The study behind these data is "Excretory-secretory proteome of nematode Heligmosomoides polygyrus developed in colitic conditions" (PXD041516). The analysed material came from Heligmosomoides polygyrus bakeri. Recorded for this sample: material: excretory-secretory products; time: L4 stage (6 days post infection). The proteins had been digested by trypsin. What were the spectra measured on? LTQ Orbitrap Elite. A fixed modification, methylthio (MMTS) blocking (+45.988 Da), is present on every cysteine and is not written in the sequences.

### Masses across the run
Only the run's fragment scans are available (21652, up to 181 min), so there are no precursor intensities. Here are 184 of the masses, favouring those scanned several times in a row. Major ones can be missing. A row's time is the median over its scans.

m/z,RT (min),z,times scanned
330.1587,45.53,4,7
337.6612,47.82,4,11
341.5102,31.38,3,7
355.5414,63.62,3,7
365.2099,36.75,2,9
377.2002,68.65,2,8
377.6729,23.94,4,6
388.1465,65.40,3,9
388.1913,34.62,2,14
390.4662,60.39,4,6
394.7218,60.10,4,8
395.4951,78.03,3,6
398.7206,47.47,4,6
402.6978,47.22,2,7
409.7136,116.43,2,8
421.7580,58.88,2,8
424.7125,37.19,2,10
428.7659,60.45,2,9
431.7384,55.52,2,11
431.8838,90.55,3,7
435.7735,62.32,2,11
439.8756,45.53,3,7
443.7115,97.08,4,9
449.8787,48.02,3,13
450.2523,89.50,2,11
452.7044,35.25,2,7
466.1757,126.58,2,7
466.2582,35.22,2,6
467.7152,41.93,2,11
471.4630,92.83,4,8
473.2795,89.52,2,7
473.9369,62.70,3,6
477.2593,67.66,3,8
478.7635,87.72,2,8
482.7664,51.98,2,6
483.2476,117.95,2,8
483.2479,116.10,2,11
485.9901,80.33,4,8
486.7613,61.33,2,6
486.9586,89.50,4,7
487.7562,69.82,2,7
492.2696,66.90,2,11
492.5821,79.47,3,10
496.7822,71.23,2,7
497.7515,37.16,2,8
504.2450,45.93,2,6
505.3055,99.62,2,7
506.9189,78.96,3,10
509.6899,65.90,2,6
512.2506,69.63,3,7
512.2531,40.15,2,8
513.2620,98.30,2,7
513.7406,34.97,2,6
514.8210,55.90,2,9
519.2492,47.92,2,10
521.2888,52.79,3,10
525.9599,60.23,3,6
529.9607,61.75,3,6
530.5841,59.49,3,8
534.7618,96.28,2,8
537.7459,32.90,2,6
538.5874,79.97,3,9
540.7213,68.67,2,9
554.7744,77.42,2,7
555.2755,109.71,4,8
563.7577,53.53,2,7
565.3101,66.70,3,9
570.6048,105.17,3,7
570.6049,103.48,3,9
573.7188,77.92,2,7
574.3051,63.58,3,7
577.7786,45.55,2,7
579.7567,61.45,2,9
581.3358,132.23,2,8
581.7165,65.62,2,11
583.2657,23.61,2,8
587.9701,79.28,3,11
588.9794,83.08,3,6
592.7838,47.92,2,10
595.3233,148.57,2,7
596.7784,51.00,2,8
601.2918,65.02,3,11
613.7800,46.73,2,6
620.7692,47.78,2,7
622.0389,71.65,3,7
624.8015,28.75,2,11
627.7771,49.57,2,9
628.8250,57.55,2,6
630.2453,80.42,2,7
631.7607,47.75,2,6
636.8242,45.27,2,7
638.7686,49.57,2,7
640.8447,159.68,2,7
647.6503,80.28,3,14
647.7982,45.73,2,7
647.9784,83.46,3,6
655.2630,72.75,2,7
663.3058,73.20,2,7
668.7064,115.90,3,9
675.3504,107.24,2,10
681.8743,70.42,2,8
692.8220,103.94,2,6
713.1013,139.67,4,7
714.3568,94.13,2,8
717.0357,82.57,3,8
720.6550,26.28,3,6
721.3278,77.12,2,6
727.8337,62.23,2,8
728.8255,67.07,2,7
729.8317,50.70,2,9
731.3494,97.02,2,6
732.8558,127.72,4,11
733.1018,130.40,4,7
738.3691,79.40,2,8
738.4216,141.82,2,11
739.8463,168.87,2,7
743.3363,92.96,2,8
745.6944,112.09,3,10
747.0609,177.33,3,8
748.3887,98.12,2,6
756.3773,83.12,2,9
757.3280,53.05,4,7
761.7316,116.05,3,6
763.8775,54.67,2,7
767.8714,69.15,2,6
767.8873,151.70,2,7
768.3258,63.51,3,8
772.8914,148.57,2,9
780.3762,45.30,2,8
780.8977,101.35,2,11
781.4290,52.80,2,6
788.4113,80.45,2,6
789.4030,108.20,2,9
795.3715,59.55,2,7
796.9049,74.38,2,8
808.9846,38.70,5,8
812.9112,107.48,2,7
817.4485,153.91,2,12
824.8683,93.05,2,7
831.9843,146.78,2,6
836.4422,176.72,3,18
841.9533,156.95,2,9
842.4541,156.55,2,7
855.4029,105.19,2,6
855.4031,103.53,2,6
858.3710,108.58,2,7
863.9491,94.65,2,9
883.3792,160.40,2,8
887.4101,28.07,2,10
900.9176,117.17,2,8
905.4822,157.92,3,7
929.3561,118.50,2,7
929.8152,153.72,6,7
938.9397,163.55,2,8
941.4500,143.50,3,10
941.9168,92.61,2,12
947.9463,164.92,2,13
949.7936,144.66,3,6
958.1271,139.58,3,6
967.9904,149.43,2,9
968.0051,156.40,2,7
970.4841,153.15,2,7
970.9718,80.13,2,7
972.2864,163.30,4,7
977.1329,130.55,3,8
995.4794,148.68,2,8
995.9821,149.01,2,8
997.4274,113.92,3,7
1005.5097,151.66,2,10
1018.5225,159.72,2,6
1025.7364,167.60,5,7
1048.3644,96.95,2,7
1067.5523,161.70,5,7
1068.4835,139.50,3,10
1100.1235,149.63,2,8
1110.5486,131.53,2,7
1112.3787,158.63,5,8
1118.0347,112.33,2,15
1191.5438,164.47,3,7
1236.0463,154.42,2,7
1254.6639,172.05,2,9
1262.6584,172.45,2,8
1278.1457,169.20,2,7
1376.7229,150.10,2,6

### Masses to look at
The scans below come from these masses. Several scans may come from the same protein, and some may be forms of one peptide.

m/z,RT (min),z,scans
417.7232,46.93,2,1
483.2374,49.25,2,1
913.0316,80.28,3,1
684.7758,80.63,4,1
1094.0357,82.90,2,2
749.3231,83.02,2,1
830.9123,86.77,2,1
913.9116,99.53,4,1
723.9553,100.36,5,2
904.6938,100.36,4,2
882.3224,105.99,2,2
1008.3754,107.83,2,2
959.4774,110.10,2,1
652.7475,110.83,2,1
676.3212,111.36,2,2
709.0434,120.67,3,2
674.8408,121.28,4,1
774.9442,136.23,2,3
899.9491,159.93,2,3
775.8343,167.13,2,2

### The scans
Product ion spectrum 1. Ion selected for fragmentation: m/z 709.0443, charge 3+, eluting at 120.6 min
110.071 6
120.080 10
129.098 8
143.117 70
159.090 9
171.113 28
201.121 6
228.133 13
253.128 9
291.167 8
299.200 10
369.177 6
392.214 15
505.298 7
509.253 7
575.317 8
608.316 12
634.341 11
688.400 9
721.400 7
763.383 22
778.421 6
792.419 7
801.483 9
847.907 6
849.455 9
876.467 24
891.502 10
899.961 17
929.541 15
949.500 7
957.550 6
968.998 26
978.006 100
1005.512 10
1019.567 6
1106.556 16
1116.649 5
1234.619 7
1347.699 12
Proposed peptide: AVGVTNHVLQTELEEITGSK
Match confidence: 99%
Ion assignments: 110.071 = immonium H, 143.117 = a2+, 171.113 = b2+, 228.133 = b3+, 291.167 = y3+, 392.214 = y4+, 505.298 = y5+, 634.341 = y6+, 763.383 = y7+, 778.421 = b8+, 792.419 = y14++, 876.467 = y8+, 891.502 = b9+, 899.961 = y16++, 949.500 = y17++, 968.998 = y18-H2O++, 978.006 = y18++, 1005.512 = y9+, 1019.567 = b10+, 1106.556 = y10+, 1234.619 = y11+, 1347.699 = y12+

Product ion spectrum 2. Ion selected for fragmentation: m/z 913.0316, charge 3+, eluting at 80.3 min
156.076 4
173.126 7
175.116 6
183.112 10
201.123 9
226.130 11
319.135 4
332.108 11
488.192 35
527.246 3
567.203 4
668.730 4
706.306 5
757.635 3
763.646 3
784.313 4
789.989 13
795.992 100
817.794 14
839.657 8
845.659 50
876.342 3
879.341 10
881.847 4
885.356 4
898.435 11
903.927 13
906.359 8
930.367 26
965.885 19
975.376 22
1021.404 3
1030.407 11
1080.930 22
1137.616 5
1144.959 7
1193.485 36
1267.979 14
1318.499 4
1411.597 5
Proposed peptide: VTCPQTEAPKPSGGPCDPSSHAGCDR isolated at M+2
Match confidence: 99%
Ion assignments: 173.126 = a2+, 175.116 = y1+, 183.112 = b2-H2O+, 201.123 = b2+, 332.108 = b3-H2O+, 488.192 = y9++, 527.246 = internal PQTEA, 567.203 = y5+, 668.730 = y12++, 795.992 = y23+++, 817.794 = y16++, 845.659 = y24+++, 879.341 = y25+++, 881.847 = y17++, 906.359 = parent-H2O+++, 930.367 = y18++, 965.885 = y19++, 975.376 = y9+, 1021.404 = y20-H2O++, 1030.407 = y20++, 1080.930 = y21++, 1144.959 = y22++, 1193.485 = y23++, 1267.979 = y24++, 1318.499 = y25++

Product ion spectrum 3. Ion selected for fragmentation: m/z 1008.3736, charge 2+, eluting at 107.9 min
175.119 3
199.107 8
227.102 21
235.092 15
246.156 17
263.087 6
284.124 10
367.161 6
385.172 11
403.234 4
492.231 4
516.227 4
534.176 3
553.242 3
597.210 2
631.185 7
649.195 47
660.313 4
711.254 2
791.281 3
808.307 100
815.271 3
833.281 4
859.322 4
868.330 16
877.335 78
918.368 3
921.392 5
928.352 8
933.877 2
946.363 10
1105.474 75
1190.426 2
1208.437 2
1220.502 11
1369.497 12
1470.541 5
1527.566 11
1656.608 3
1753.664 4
Proposed peptide: CLPEGTCDPSIPNSCDAR
Match confidence: 99%
Ion assignments: 175.119 = y1+, 199.107 = internal PE-CO, 227.102 = internal PE, 235.092 = a2+, 246.156 = y2+, 263.087 = b2+, 284.124 = internal PEG, 385.172 = internal PEGT, 553.242 = y10++, 597.210 = y5+, 649.195 = internal PEGTCD, 711.254 = y6+, 791.281 = y7-NH3+, 808.307 = y7+, 868.330 = y16-H2O++, 877.335 = y16++, 921.392 = y8+, 933.877 = y17++, 1105.474 = y10+, 1190.426 = b11-H2O+, 1208.437 = b11+, 1220.502 = y11+, 1369.497 = y12+, 1470.541 = y13+, 1527.566 = y14+, 1656.608 = y15+, 1753.664 = y16+

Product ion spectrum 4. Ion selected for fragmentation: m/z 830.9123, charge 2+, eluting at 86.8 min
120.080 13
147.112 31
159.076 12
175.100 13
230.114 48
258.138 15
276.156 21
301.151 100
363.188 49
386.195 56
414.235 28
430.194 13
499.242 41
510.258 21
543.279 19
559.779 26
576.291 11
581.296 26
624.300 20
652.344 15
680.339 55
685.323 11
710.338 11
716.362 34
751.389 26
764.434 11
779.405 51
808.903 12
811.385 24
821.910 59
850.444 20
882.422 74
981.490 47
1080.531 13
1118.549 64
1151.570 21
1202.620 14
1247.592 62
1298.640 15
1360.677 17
Proposed peptide: TGAAIEHVATEAFSEK
Match confidence: 99%
Ion assignments: 120.080 = immonium F, 147.112 = y1+, 159.076 = b2+, 230.114 = b3+, 276.156 = y2+, 301.151 = b4+, 363.188 = y3+, 414.235 = b5+, 510.258 = y4+, 543.279 = b6+, 559.779 = y10++, 576.291 = b12++, 581.296 = y5+, 624.300 = y11++, 652.344 = a7+, 680.339 = b7+, 710.338 = y6+, 716.362 = y13++, 779.405 = b8+, 811.385 = y7+, 821.910 = parent-H2O++, 850.444 = b9+, 882.422 = y8+, 981.490 = y9+, 1080.531 = b11+, 1118.549 = y10+, 1151.570 = b12+, 1247.592 = y11+, 1298.640 = b13+, 1360.677 = y12+

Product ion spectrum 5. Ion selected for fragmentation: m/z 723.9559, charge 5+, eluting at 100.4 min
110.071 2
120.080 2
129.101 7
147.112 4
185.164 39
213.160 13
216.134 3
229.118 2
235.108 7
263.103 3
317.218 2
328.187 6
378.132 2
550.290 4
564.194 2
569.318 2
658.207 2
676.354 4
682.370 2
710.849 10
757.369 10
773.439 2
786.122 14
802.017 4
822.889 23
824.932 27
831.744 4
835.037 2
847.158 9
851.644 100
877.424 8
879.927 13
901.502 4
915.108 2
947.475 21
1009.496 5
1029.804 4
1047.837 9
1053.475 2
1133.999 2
Proposed peptide: VIDFDGEPLHYSTDYSKPTSPEHVQIVEDAVK
Match confidence: 99%
Ion assignments: 110.071 = immonium H, 120.080 = immonium F, 129.101 = y1-H2O+, 147.112 = y1+, 185.164 = a2+, 213.160 = b2+, 216.134 = internal SK, 229.118 = internal ID, 235.108 = internal DF-CO, 263.103 = internal DF, 317.218 = y3+, 328.187 = b3+, 378.132 = internal DFD, 550.290 = y15+++, 569.318 = y10++, 676.354 = y18+++, 682.370 = y12++, 773.439 = y7+, 824.932 = y15++, 831.744 = y22+++, 877.424 = y23+++, 901.502 = y8+, 947.475 = y25+++, 1009.496 = y27+++, 1047.837 = y28+++

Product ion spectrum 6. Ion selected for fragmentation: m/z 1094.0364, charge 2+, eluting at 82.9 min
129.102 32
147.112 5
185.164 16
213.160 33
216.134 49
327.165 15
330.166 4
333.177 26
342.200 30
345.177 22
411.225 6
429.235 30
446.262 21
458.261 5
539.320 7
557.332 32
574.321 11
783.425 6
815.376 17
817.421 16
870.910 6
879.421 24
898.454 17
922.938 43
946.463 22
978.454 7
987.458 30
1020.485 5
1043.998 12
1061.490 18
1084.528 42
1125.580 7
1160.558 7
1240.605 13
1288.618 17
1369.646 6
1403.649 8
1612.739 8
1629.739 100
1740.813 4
Proposed peptide: VLESKPEDQVDEGWQLGEK isolated at M+1
Match confidence: 99%
Ion assignments: 129.102 = y1-H2O+, 147.112 = y1+, 185.164 = a2+, 213.160 = b2+, 216.134 = internal SK, 327.165 = internal ESK-H2O, 330.166 = internal LES, 333.177 = y3+, 342.200 = b3+, 345.177 = internal ESK, 411.225 = b4-H2O+, 429.235 = b4+, 446.262 = y4+, 458.261 = internal LESK, 539.320 = b5-H2O+, 557.332 = b5+, 574.321 = y5+, 783.425 = b7+, 815.376 = y14++, 817.421 = y7+, 870.910 = b15++, 879.421 = y15++, 898.454 = b8+, 922.938 = y16++, 946.463 = y8+, 978.454 = y17-H2O++, 987.458 = y17++, 1020.485 = b18++, 1043.998 = y18++, 1061.490 = y9+, 1084.528 = parent-H2O++, 1125.580 = b10+, 1160.558 = y10+, 1240.605 = b11+, 1288.618 = y11+, 1369.646 = b12+, 1403.649 = y12+, 1612.739 = b14+, 1629.739 = y14+, 1740.813 = b15+

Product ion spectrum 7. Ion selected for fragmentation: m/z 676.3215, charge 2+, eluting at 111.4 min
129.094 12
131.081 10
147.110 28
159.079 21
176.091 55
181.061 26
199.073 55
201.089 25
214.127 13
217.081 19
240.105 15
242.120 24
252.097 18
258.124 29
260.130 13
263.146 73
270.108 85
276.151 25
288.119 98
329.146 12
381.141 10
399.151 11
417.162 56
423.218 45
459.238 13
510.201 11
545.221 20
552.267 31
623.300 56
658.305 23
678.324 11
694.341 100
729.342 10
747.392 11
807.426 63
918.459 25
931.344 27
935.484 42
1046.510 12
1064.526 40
Proposed peptide: [Acetyl]-SSAEQLAAEFEK
Match confidence: 99%
Ion assignments: 199.073 = b2-H2O+, 201.089 = internal AE, 217.081 = b2+, 270.108 = b3-H2O+, 288.119 = b3+, 329.146 = internal AEQ, 399.151 = b4-H2O+, 417.162 = b4+, 459.238 = y8-H2O++, 545.221 = b5+, 552.267 = y4+, 623.300 = y5+, 658.305 = b6+, 694.341 = y6+, 729.342 = b7+, 807.426 = y7+, 918.459 = y8-NH3+, 935.484 = y8+, 1046.510 = y9-H2O+, 1064.526 = y9+

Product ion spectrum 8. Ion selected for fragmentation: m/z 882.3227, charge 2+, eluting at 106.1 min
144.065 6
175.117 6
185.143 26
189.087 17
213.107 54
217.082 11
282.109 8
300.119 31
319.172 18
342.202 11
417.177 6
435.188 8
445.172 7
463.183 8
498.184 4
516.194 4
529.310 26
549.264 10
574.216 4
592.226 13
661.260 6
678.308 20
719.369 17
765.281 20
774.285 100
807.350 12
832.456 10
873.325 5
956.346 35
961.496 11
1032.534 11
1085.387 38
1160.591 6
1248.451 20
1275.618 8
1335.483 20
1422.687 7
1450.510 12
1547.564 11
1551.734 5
Proposed peptide: DTPDSYECECPIGSR
Match confidence: 99%
Ion assignments: 175.117 = y1+, 189.087 = a2+, 217.082 = b2+, 282.109 = internal PDS-H2O, 300.119 = internal PDS, 319.172 = y3+, 463.183 = internal PDSY, 498.184 = b5-H2O+, 516.194 = b5+, 529.310 = y5+, 592.226 = internal PDSYE, 678.308 = y6+, 765.281 = y13-H2O++, 774.285 = y13++, 807.350 = y7+, 873.325 = parent-H2O++, 956.346 = y8+, 1085.387 = y9+, 1248.451 = y10+, 1335.483 = y11+, 1450.510 = y12+, 1547.564 = y13+

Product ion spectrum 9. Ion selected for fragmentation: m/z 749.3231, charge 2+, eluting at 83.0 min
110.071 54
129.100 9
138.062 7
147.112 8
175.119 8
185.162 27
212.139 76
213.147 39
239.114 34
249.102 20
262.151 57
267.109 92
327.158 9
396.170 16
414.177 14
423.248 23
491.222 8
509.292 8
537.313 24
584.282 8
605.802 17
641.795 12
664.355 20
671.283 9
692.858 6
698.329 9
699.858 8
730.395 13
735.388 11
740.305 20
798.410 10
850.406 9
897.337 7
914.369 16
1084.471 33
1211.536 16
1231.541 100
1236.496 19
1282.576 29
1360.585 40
Proposed peptide: HEFGLNEYMDSR
Match confidence: 99%
Ion assignments: 110.071 = immonium H, 175.119 = y1+, 239.114 = a2+, 262.151 = y2+, 267.109 = b2+, 396.170 = b3-H2O+, 414.177 = b3+, 584.282 = b5+, 671.283 = y5+, 698.329 = b6+, 897.337 = y7-NH3+, 914.369 = y7+, 1084.471 = y9+, 1231.541 = y10+, 1236.496 = b10+, 1360.585 = y11+

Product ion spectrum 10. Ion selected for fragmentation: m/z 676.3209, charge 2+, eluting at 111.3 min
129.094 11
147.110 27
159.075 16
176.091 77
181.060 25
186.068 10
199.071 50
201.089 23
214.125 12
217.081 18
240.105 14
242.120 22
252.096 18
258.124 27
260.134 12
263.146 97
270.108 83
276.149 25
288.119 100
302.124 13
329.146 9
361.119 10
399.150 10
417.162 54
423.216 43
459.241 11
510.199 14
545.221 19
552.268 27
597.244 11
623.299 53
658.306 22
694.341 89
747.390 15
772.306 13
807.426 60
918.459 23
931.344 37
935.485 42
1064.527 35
Same precursor as scan 7 and at about the same time. The peaks in common include scan 7's b5+, b6+, y4+, y5+, y6+, y7+, y8+ and y9+.
Proposed peptide: [Acetyl]-SSAEQLAAEFEK
Match confidence: 99%
Ion assignments: 159.075 = internal SA, 199.071 = b2-H2O+, 201.089 = internal AE, 217.081 = b2+, 270.108 = b3-H2O+, 288.119 = b3+, 329.146 = internal AEQ, 399.150 = b4-H2O+, 417.162 = b4+, 459.241 = y8-H2O++, 545.221 = b5+, 552.268 = y4+, 623.299 = y5+, 658.306 = b6+, 694.341 = y6+, 807.426 = y7+, 918.459 = y8-NH3+, 935.485 = y8+, 1064.527 = y9+

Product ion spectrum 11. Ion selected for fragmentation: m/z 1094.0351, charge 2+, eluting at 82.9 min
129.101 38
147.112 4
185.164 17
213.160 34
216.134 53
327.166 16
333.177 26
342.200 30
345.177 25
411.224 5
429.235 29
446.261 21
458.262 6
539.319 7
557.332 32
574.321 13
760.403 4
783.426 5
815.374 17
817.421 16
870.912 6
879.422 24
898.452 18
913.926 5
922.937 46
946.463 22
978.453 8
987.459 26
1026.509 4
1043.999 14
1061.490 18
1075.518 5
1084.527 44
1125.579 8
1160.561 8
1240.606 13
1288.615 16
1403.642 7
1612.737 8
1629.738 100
Proposed peptide: VLESKPEDQVDEGWQLGEK isolated at M+1
Match confidence: 99%
Ion assignments: 129.101 = y1-H2O+, 147.112 = y1+, 185.164 = a2+, 213.160 = b2+, 216.134 = internal SK, 327.166 = internal ESK-H2O, 333.177 = y3+, 342.200 = b3+, 345.177 = internal ESK, 411.224 = b4-H2O+, 429.235 = b4+, 446.261 = y4+, 458.262 = internal LESK, 539.319 = b5-H2O+, 557.332 = b5+, 574.321 = y5+, 760.403 = y6+, 783.426 = b7+, 815.374 = y14++, 817.421 = y7+, 870.912 = b15++, 879.422 = y15++, 898.452 = b8+, 913.926 = y16-H2O++, 922.937 = y16++, 946.463 = y8+, 978.453 = y17-H2O++, 987.459 = y17++, 1026.509 = b9+, 1043.999 = y18++, 1061.490 = y9+, 1084.527 = parent-H2O++, 1125.579 = b10+, 1160.561 = y10+, 1240.606 = b11+, 1288.615 = y11+, 1403.642 = y12+, 1612.737 = b14+, 1629.738 = y14+

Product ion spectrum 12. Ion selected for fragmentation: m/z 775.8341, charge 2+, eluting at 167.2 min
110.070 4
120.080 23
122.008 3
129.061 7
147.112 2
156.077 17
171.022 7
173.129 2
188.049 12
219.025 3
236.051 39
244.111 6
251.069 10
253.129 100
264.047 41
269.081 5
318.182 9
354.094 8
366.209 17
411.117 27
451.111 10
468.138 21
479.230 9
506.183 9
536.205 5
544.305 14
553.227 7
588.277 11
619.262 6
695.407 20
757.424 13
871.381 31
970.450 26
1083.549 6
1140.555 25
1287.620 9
Proposed peptide: NCFGLVNECLLPH
Match confidence: 99%
Ion assignments: 110.070 = immonium H, 120.080 = immonium F, 156.077 = y1+, 236.051 = a2+, 253.129 = y2+, 264.047 = b2+, 318.182 = internal FGL, 354.094 = internal CFG, 366.209 = y3+, 411.117 = b3+, 451.111 = b4-NH3+, 468.138 = b4+, 871.381 = y7+, 970.450 = y8+, 1140.555 = y10+, 1287.620 = y11+

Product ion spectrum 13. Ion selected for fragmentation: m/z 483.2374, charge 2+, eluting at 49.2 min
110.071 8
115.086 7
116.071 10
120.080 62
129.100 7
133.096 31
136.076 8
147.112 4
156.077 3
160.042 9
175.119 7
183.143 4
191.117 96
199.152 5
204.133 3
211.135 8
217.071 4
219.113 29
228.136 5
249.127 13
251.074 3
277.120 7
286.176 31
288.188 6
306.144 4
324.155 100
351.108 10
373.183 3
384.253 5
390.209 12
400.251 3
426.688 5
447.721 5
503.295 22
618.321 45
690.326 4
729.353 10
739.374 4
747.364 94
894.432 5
Proposed peptide: AFEDLNTR
Match confidence: 99%
Ion assignments: 120.080 = immonium F, 175.119 = y1+, 191.117 = a2+, 219.113 = b2+, 228.136 = internal LN, 277.120 = internal FE, 373.183 = y3-NH3+, 390.209 = y3+, 447.721 = y7++, 503.295 = y4+, 618.321 = y5+, 729.353 = y6-H2O+, 747.364 = y6+, 894.432 = y7+

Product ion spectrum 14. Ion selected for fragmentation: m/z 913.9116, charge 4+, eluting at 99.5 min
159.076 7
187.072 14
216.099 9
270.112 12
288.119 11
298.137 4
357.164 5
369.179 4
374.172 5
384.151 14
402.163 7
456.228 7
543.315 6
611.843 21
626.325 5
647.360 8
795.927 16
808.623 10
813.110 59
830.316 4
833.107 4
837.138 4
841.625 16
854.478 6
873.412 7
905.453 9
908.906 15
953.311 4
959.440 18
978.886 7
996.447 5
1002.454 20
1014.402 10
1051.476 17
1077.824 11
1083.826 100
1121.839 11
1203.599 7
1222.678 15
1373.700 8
Proposed peptide: DATNPFEEETDEEHGEETPAEAPATVHALEGVTK isolated at M+2
Match confidence: 90%
Ion assignments: 159.076 = a2+, 187.072 = b2+, 216.099 = internal TN, 270.112 = b3-H2O+, 288.119 = b3+, 369.179 = internal PAEA, 374.172 = internal PFE, 384.151 = b4-H2O+, 402.163 = b4+, 611.843 = y12++, 647.360 = y13++, 795.927 = y16++, 854.478 = y8+, 873.412 = y25+++, 908.906 = parent-H2O++++, 959.440 = y27+++, 1002.454 = y28+++, 1051.476 = y29+++, 1083.826 = y30+++, 1121.839 = y31+++, 1222.678 = y12+

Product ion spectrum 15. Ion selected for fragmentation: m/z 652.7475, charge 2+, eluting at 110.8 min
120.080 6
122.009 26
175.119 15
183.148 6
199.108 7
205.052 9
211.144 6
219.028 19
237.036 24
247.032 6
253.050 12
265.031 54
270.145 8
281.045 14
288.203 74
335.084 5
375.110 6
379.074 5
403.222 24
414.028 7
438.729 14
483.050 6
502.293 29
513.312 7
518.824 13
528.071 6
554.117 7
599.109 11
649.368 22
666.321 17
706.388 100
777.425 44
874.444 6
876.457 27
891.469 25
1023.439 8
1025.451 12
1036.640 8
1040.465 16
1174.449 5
Proposed peptide: CDCNAGFVDLR
Match confidence: 99%
Ion assignments: 120.080 = immonium F, 122.009 = a1+, 175.119 = y1+, 237.036 = a2+, 265.031 = b2+, 288.203 = y2+, 335.084 = internal CNA, 379.074 = internal DCN, 414.028 = b3+, 528.071 = b4+, 599.109 = b5+, 649.368 = y5+, 706.388 = y6+, 777.425 = y7+, 874.444 = y8-NH3+, 891.469 = y8+, 1023.439 = y9-NH3+, 1040.465 = y9+

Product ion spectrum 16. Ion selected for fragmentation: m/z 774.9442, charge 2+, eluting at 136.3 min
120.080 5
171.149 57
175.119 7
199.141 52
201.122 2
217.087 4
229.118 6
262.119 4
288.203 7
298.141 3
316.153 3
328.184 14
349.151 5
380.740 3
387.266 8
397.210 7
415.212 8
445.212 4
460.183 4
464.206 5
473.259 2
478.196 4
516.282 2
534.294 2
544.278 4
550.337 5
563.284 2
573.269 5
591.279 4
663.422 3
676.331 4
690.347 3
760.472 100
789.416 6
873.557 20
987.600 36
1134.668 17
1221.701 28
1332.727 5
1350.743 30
Proposed peptide: VVESFNLPLYVIR
Match confidence: 99%
Ion assignments: 120.080 = immonium F, 171.149 = a2+, 175.119 = y1+, 201.122 = internal VE-CO, 229.118 = internal VE, 262.119 = internal FN, 288.203 = y2+, 298.141 = internal VES-H2O, 316.153 = internal VES, 328.184 = b3+, 349.151 = internal SFN, 380.740 = y6++, 397.210 = b4-H2O+, 478.196 = internal ESFN, 544.278 = b5-H2O+, 550.337 = y4+, 663.422 = y5+, 676.331 = b6+, 760.472 = y6+, 789.416 = b7+, 873.557 = y7+, 987.600 = y8+, 1134.668 = y9+, 1221.701 = y10+, 1332.727 = y11-H2O+, 1350.743 = y11+

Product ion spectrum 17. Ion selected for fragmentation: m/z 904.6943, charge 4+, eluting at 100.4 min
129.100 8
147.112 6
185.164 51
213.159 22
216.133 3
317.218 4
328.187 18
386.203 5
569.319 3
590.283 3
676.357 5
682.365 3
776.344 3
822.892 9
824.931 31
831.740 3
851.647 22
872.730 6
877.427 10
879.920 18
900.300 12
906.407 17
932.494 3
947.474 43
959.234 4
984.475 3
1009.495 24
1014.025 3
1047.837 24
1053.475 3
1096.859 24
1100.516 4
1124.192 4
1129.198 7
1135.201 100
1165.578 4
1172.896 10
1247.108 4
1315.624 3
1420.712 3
The same neutral mass as scan 5, in a different charge state and at about the same time. The peaks in common include scan 5's y12++, y15++, y18+++, y22+++, y23+++, y25+++, y27+++ and y28+++.
Proposed peptide: VIDFDGEPLHYSTDYSKPTSPEHVQIVEDAVK
Match confidence: 99%
Ion assignments: 129.100 = y1-H2O+, 147.112 = y1+, 185.164 = a2+, 213.159 = b2+, 216.133 = internal SK, 317.218 = y3+, 328.187 = b3+, 569.319 = y10++, 590.283 = b5+, 676.357 = y18+++, 682.365 = y12++, 776.344 = b7+, 822.892 = y29++++, 824.931 = y15++, 831.740 = y22+++, 851.647 = y30++++, 872.730 = b23+++, 877.427 = y23+++, 879.920 = y31++++, 932.494 = y17++, 947.474 = y25+++, 1009.495 = y27+++, 1014.025 = y18++, 1047.837 = y28+++, 1096.859 = y29+++, 1100.516 = b29+++, 1124.192 = b30+++, 1135.201 = y30+++, 1165.578 = y21++, 1172.896 = y31+++, 1247.108 = y22++, 1420.712 = y25++

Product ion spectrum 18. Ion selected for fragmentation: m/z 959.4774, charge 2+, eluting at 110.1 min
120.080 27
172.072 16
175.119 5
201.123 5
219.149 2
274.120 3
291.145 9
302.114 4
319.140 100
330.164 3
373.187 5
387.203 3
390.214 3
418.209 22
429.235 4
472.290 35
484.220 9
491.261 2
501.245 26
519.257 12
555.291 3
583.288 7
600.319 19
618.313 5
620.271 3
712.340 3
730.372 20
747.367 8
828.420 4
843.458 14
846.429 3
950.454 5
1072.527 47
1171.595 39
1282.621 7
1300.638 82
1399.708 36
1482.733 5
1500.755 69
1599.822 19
Proposed peptide: NGFVTVEVNDIEEPSLR
Match confidence: 99%
Ion assignments: 120.080 = immonium F, 172.072 = b2+, 175.119 = y1+, 201.123 = internal VT, 291.145 = a3+, 302.114 = b3-NH3+, 319.140 = b3+, 330.164 = internal TVE, 390.214 = a4+, 418.209 = b4+, 429.235 = internal VTVE, 472.290 = y4+, 491.261 = a5+, 501.245 = b5-H2O+, 519.257 = b5+, 600.319 = b6-H2O+, 730.372 = y6+, 747.367 = b7+, 828.420 = b8-H2O+, 843.458 = y7+, 846.429 = b8+, 1072.527 = y9+, 1171.595 = y10+, 1282.621 = y11-H2O+, 1300.638 = y11+, 1399.708 = y12+, 1482.733 = y13-H2O+, 1500.755 = y13+, 1599.822 = y14+

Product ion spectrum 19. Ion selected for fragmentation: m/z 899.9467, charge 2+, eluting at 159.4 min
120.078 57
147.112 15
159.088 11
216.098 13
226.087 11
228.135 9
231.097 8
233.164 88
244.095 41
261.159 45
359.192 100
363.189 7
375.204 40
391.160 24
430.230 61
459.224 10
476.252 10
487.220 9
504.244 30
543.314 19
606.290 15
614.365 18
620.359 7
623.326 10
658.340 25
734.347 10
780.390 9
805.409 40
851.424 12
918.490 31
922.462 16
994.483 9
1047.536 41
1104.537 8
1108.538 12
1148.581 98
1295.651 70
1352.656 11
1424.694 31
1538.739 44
Proposed peptide: FLNEFTELFDIAPDK
Match confidence: 99%
Ion assignments: 147.112 = y1+, 216.098 = internal NE-CO, 228.135 = internal LN, 231.097 = internal TE, 233.164 = a2+, 244.095 = internal NE, 261.159 = b2+, 359.192 = y3+, 375.204 = b3+, 391.160 = internal NEF, 430.230 = y4+, 476.252 = a4+, 487.220 = b4-NH3+, 504.244 = b4+, 543.314 = y5+, 658.340 = y6+, 734.347 = b6-H2O+, 805.409 = y7+, 918.490 = y8+, 994.483 = b8+, 1047.536 = y9+, 1148.581 = y10+, 1295.651 = y11+, 1424.694 = y12+, 1538.739 = y13+

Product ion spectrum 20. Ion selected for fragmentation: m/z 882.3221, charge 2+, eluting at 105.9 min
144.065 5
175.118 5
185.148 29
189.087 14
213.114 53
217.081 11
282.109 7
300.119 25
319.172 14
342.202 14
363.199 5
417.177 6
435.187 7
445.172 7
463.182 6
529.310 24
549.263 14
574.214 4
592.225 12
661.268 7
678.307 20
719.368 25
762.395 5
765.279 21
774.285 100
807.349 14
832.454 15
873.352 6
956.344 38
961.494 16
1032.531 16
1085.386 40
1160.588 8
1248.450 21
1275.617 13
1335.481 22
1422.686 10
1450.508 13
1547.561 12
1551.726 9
The same precursor as scan 8 and at about the same time. Recurring here: scan 8's y7+, y8+, y9+, y10+, y11+, y12+, y13+ and y13++.
Proposed peptide: DTPDSYECECPIGSR
Match confidence: 99%
Ion assignments: 175.118 = y1+, 189.087 = a2+, 217.081 = b2+, 282.109 = internal PDS-H2O, 300.119 = internal PDS, 319.172 = y3+, 463.182 = internal PDSY, 529.310 = y5+, 592.225 = internal PDSYE, 678.307 = y6+, 765.279 = y13-H2O++, 774.285 = y13++, 807.349 = y7+, 956.344 = y8+, 1085.386 = y9+, 1248.450 = y10+, 1335.481 = y11+, 1450.508 = y12+, 1547.561 = y13+

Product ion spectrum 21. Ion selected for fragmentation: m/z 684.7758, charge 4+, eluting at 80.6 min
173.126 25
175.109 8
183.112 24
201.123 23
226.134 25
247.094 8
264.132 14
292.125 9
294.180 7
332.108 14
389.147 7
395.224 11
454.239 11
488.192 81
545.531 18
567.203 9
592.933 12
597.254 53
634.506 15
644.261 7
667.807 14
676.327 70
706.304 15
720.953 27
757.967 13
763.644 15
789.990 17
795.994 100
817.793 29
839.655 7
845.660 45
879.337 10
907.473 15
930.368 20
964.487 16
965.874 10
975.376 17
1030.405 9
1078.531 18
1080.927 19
Proposed peptide: VTCPQTEAPKPSGGPCDPSSHAGCDR isolated at M+1
Match confidence: 90%
Ion assignments: 173.126 = a2+, 183.112 = b2-H2O+, 201.123 = b2+, 332.108 = b3-H2O+, 488.192 = y9++, 545.531 = y16+++, 567.203 = y5+, 644.261 = y19+++, 720.953 = y21+++, 763.644 = y22+++, 795.994 = y23+++, 817.793 = y16++, 845.660 = y24+++, 879.337 = y25+++, 930.368 = y18++, 975.376 = y9+, 1030.405 = y20++, 1080.927 = y21++

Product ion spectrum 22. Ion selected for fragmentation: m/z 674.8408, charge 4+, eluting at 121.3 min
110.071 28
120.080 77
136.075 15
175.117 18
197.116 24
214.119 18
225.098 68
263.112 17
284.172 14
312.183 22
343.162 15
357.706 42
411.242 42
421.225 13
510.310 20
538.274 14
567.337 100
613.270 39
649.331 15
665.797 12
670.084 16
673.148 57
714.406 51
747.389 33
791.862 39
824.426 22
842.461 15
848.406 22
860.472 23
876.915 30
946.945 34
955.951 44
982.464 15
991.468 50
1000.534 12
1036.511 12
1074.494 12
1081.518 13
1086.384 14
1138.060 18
Proposed peptide: HSPVLDFYDIHEEIGTGAFGVVHR isolated at M+1
Match confidence: 99%
Ion assignments: 110.071 = immonium H, 120.080 = immonium F, 136.075 = immonium Y, 175.117 = y1+, 225.098 = b2+, 284.172 = y5++, 357.706 = y6++, 411.242 = y3+, 510.310 = y4+, 567.337 = y5+, 649.331 = b6+, 670.084 = parent-H2O++++, 714.406 = y6+, 791.862 = b13++, 842.461 = y8+, 848.406 = b14++, 876.915 = b15++, 946.945 = b17-H2O++, 955.951 = b17++, 982.464 = b18-H2O++, 991.468 = b18++, 1000.534 = y10+, 1074.494 = b9+, 1081.518 = y19++, 1138.060 = y20++

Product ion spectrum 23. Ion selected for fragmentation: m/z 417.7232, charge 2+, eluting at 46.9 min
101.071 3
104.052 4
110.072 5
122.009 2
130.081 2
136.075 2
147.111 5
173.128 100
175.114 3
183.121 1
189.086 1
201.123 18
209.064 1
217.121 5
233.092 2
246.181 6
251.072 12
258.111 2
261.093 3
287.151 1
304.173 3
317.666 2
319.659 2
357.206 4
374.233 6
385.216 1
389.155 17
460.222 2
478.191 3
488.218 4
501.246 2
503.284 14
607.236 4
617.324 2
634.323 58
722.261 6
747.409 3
Proposed peptide: SLMEQVK
Match confidence: 99%
Ion assignments: 101.071 = immonium Q, 104.052 = immonium M, 147.111 = y1+, 173.128 = a2+, 201.123 = b2+, 246.181 = y2+, 258.111 = internal EQ, 304.173 = a3+, 317.666 = y5++, 374.233 = y3+, 488.218 = internal MEQV, 503.284 = y4+, 634.323 = y5+, 747.409 = y6+

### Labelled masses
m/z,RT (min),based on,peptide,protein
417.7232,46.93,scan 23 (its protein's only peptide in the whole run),SLMEQVK,Peptidase M12A domain-containing protein (A0A183FQQ2) (rests on one peptide)
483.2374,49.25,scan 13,AFEDLNTR,VWFA domain-containing protein (A0A183FQQ6)
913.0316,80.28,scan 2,VTCPQTEAPKPSGGPCDPSSHAGCDR isolated at M+2,VWFA domain-containing protein (A0A183FQQ6)
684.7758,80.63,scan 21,VTCPQTEAPKPSGGPCDPSSHAGCDR isolated at M+1,VWFA domain-containing protein (A0A183FQQ6)
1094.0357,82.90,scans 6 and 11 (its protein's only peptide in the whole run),VLESKPEDQVDEGWQLGEK isolated at M+1,BAR domain-containing protein (A0A3P8B4N5) (rests on one peptide)
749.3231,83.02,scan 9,HEFGLNEYMDSR,VWFA domain-containing protein (A0A183FQQ6)
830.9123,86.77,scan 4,TGAAIEHVATEAFSEK,VWFA domain-containing protein (A0A183FQQ6)
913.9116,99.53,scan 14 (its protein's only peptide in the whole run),DATNPFEEETDEEHGEETPAEAPATVHALEGVTK isolated at M+2,BAR domain-containing protein (A0A3P8B4N5) (rests on one peptide)
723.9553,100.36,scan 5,VIDFDGEPLHYSTDYSKPTSPEHVQIVEDAVK,VWFA domain-containing protein (A0A183FQQ6)
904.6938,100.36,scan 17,VIDFDGEPLHYSTDYSKPTSPEHVQIVEDAVK,VWFA domain-containing protein (A0A183FQQ6)
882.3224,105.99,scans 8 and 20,DTPDSYECECPIGSR,VWFA domain-containing protein (A0A183FQQ6)
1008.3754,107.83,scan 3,CLPEGTCDPSIPNSCDAR,VWFA domain-containing protein (A0A183FQQ6)
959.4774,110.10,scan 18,NGFVTVEVNDIEEPSLR,VWFA domain-containing protein (A0A183FQQ6)
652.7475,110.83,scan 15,CDCNAGFVDLR,VWFA domain-containing protein (A0A183FQQ6)
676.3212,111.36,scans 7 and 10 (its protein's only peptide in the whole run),[Acetyl]-SSAEQLAAEFEK,Plasmid stabilization protein (A0A183FVD7) (rests on one peptide)
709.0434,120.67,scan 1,AVGVTNHVLQTELEEITGSK,VWFA domain-containing protein (A0A183FQQ6)
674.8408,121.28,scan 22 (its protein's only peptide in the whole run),HSPVLDFYDIHEEIGTGAFGVVHR isolated at M+1,non-specific serine/threonine protein kinase (A0A183FHX1) (rests on one peptide)
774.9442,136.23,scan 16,VVESFNLPLYVIR,VWFA domain-containing protein (A0A183FQQ6)
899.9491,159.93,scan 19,FLNEFTELFDIAPDK,VWFA domain-containing protein (A0A183FQQ6)
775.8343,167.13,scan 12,NCFGLVNECLLPH,VWFA domain-containing protein (A0A183FQQ6)

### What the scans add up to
- Scans 1, 2, 3, 4, 5, 8, 9, 12, 13, 15, 16, 17, 18, 19, 20 and 21: 13 peptides of VWFA domain-containing protein (A0A183FQQ6). These scans cover residues 177-191, 205-216, 234-249, 291-310, 318-325, 333-358, 485-502, 853-867, 879-891, 1041-1072, 1212-1224, 1285-1301 and 1518-1528 of its 1786 residues.
- Scans 6, 11 and 14: 2 peptides of BAR domain-containing protein (HPBE_LOCUS15193, A0A3P8B4N5). These scans cover residues 335-368 and 373-391 of its 462 residues.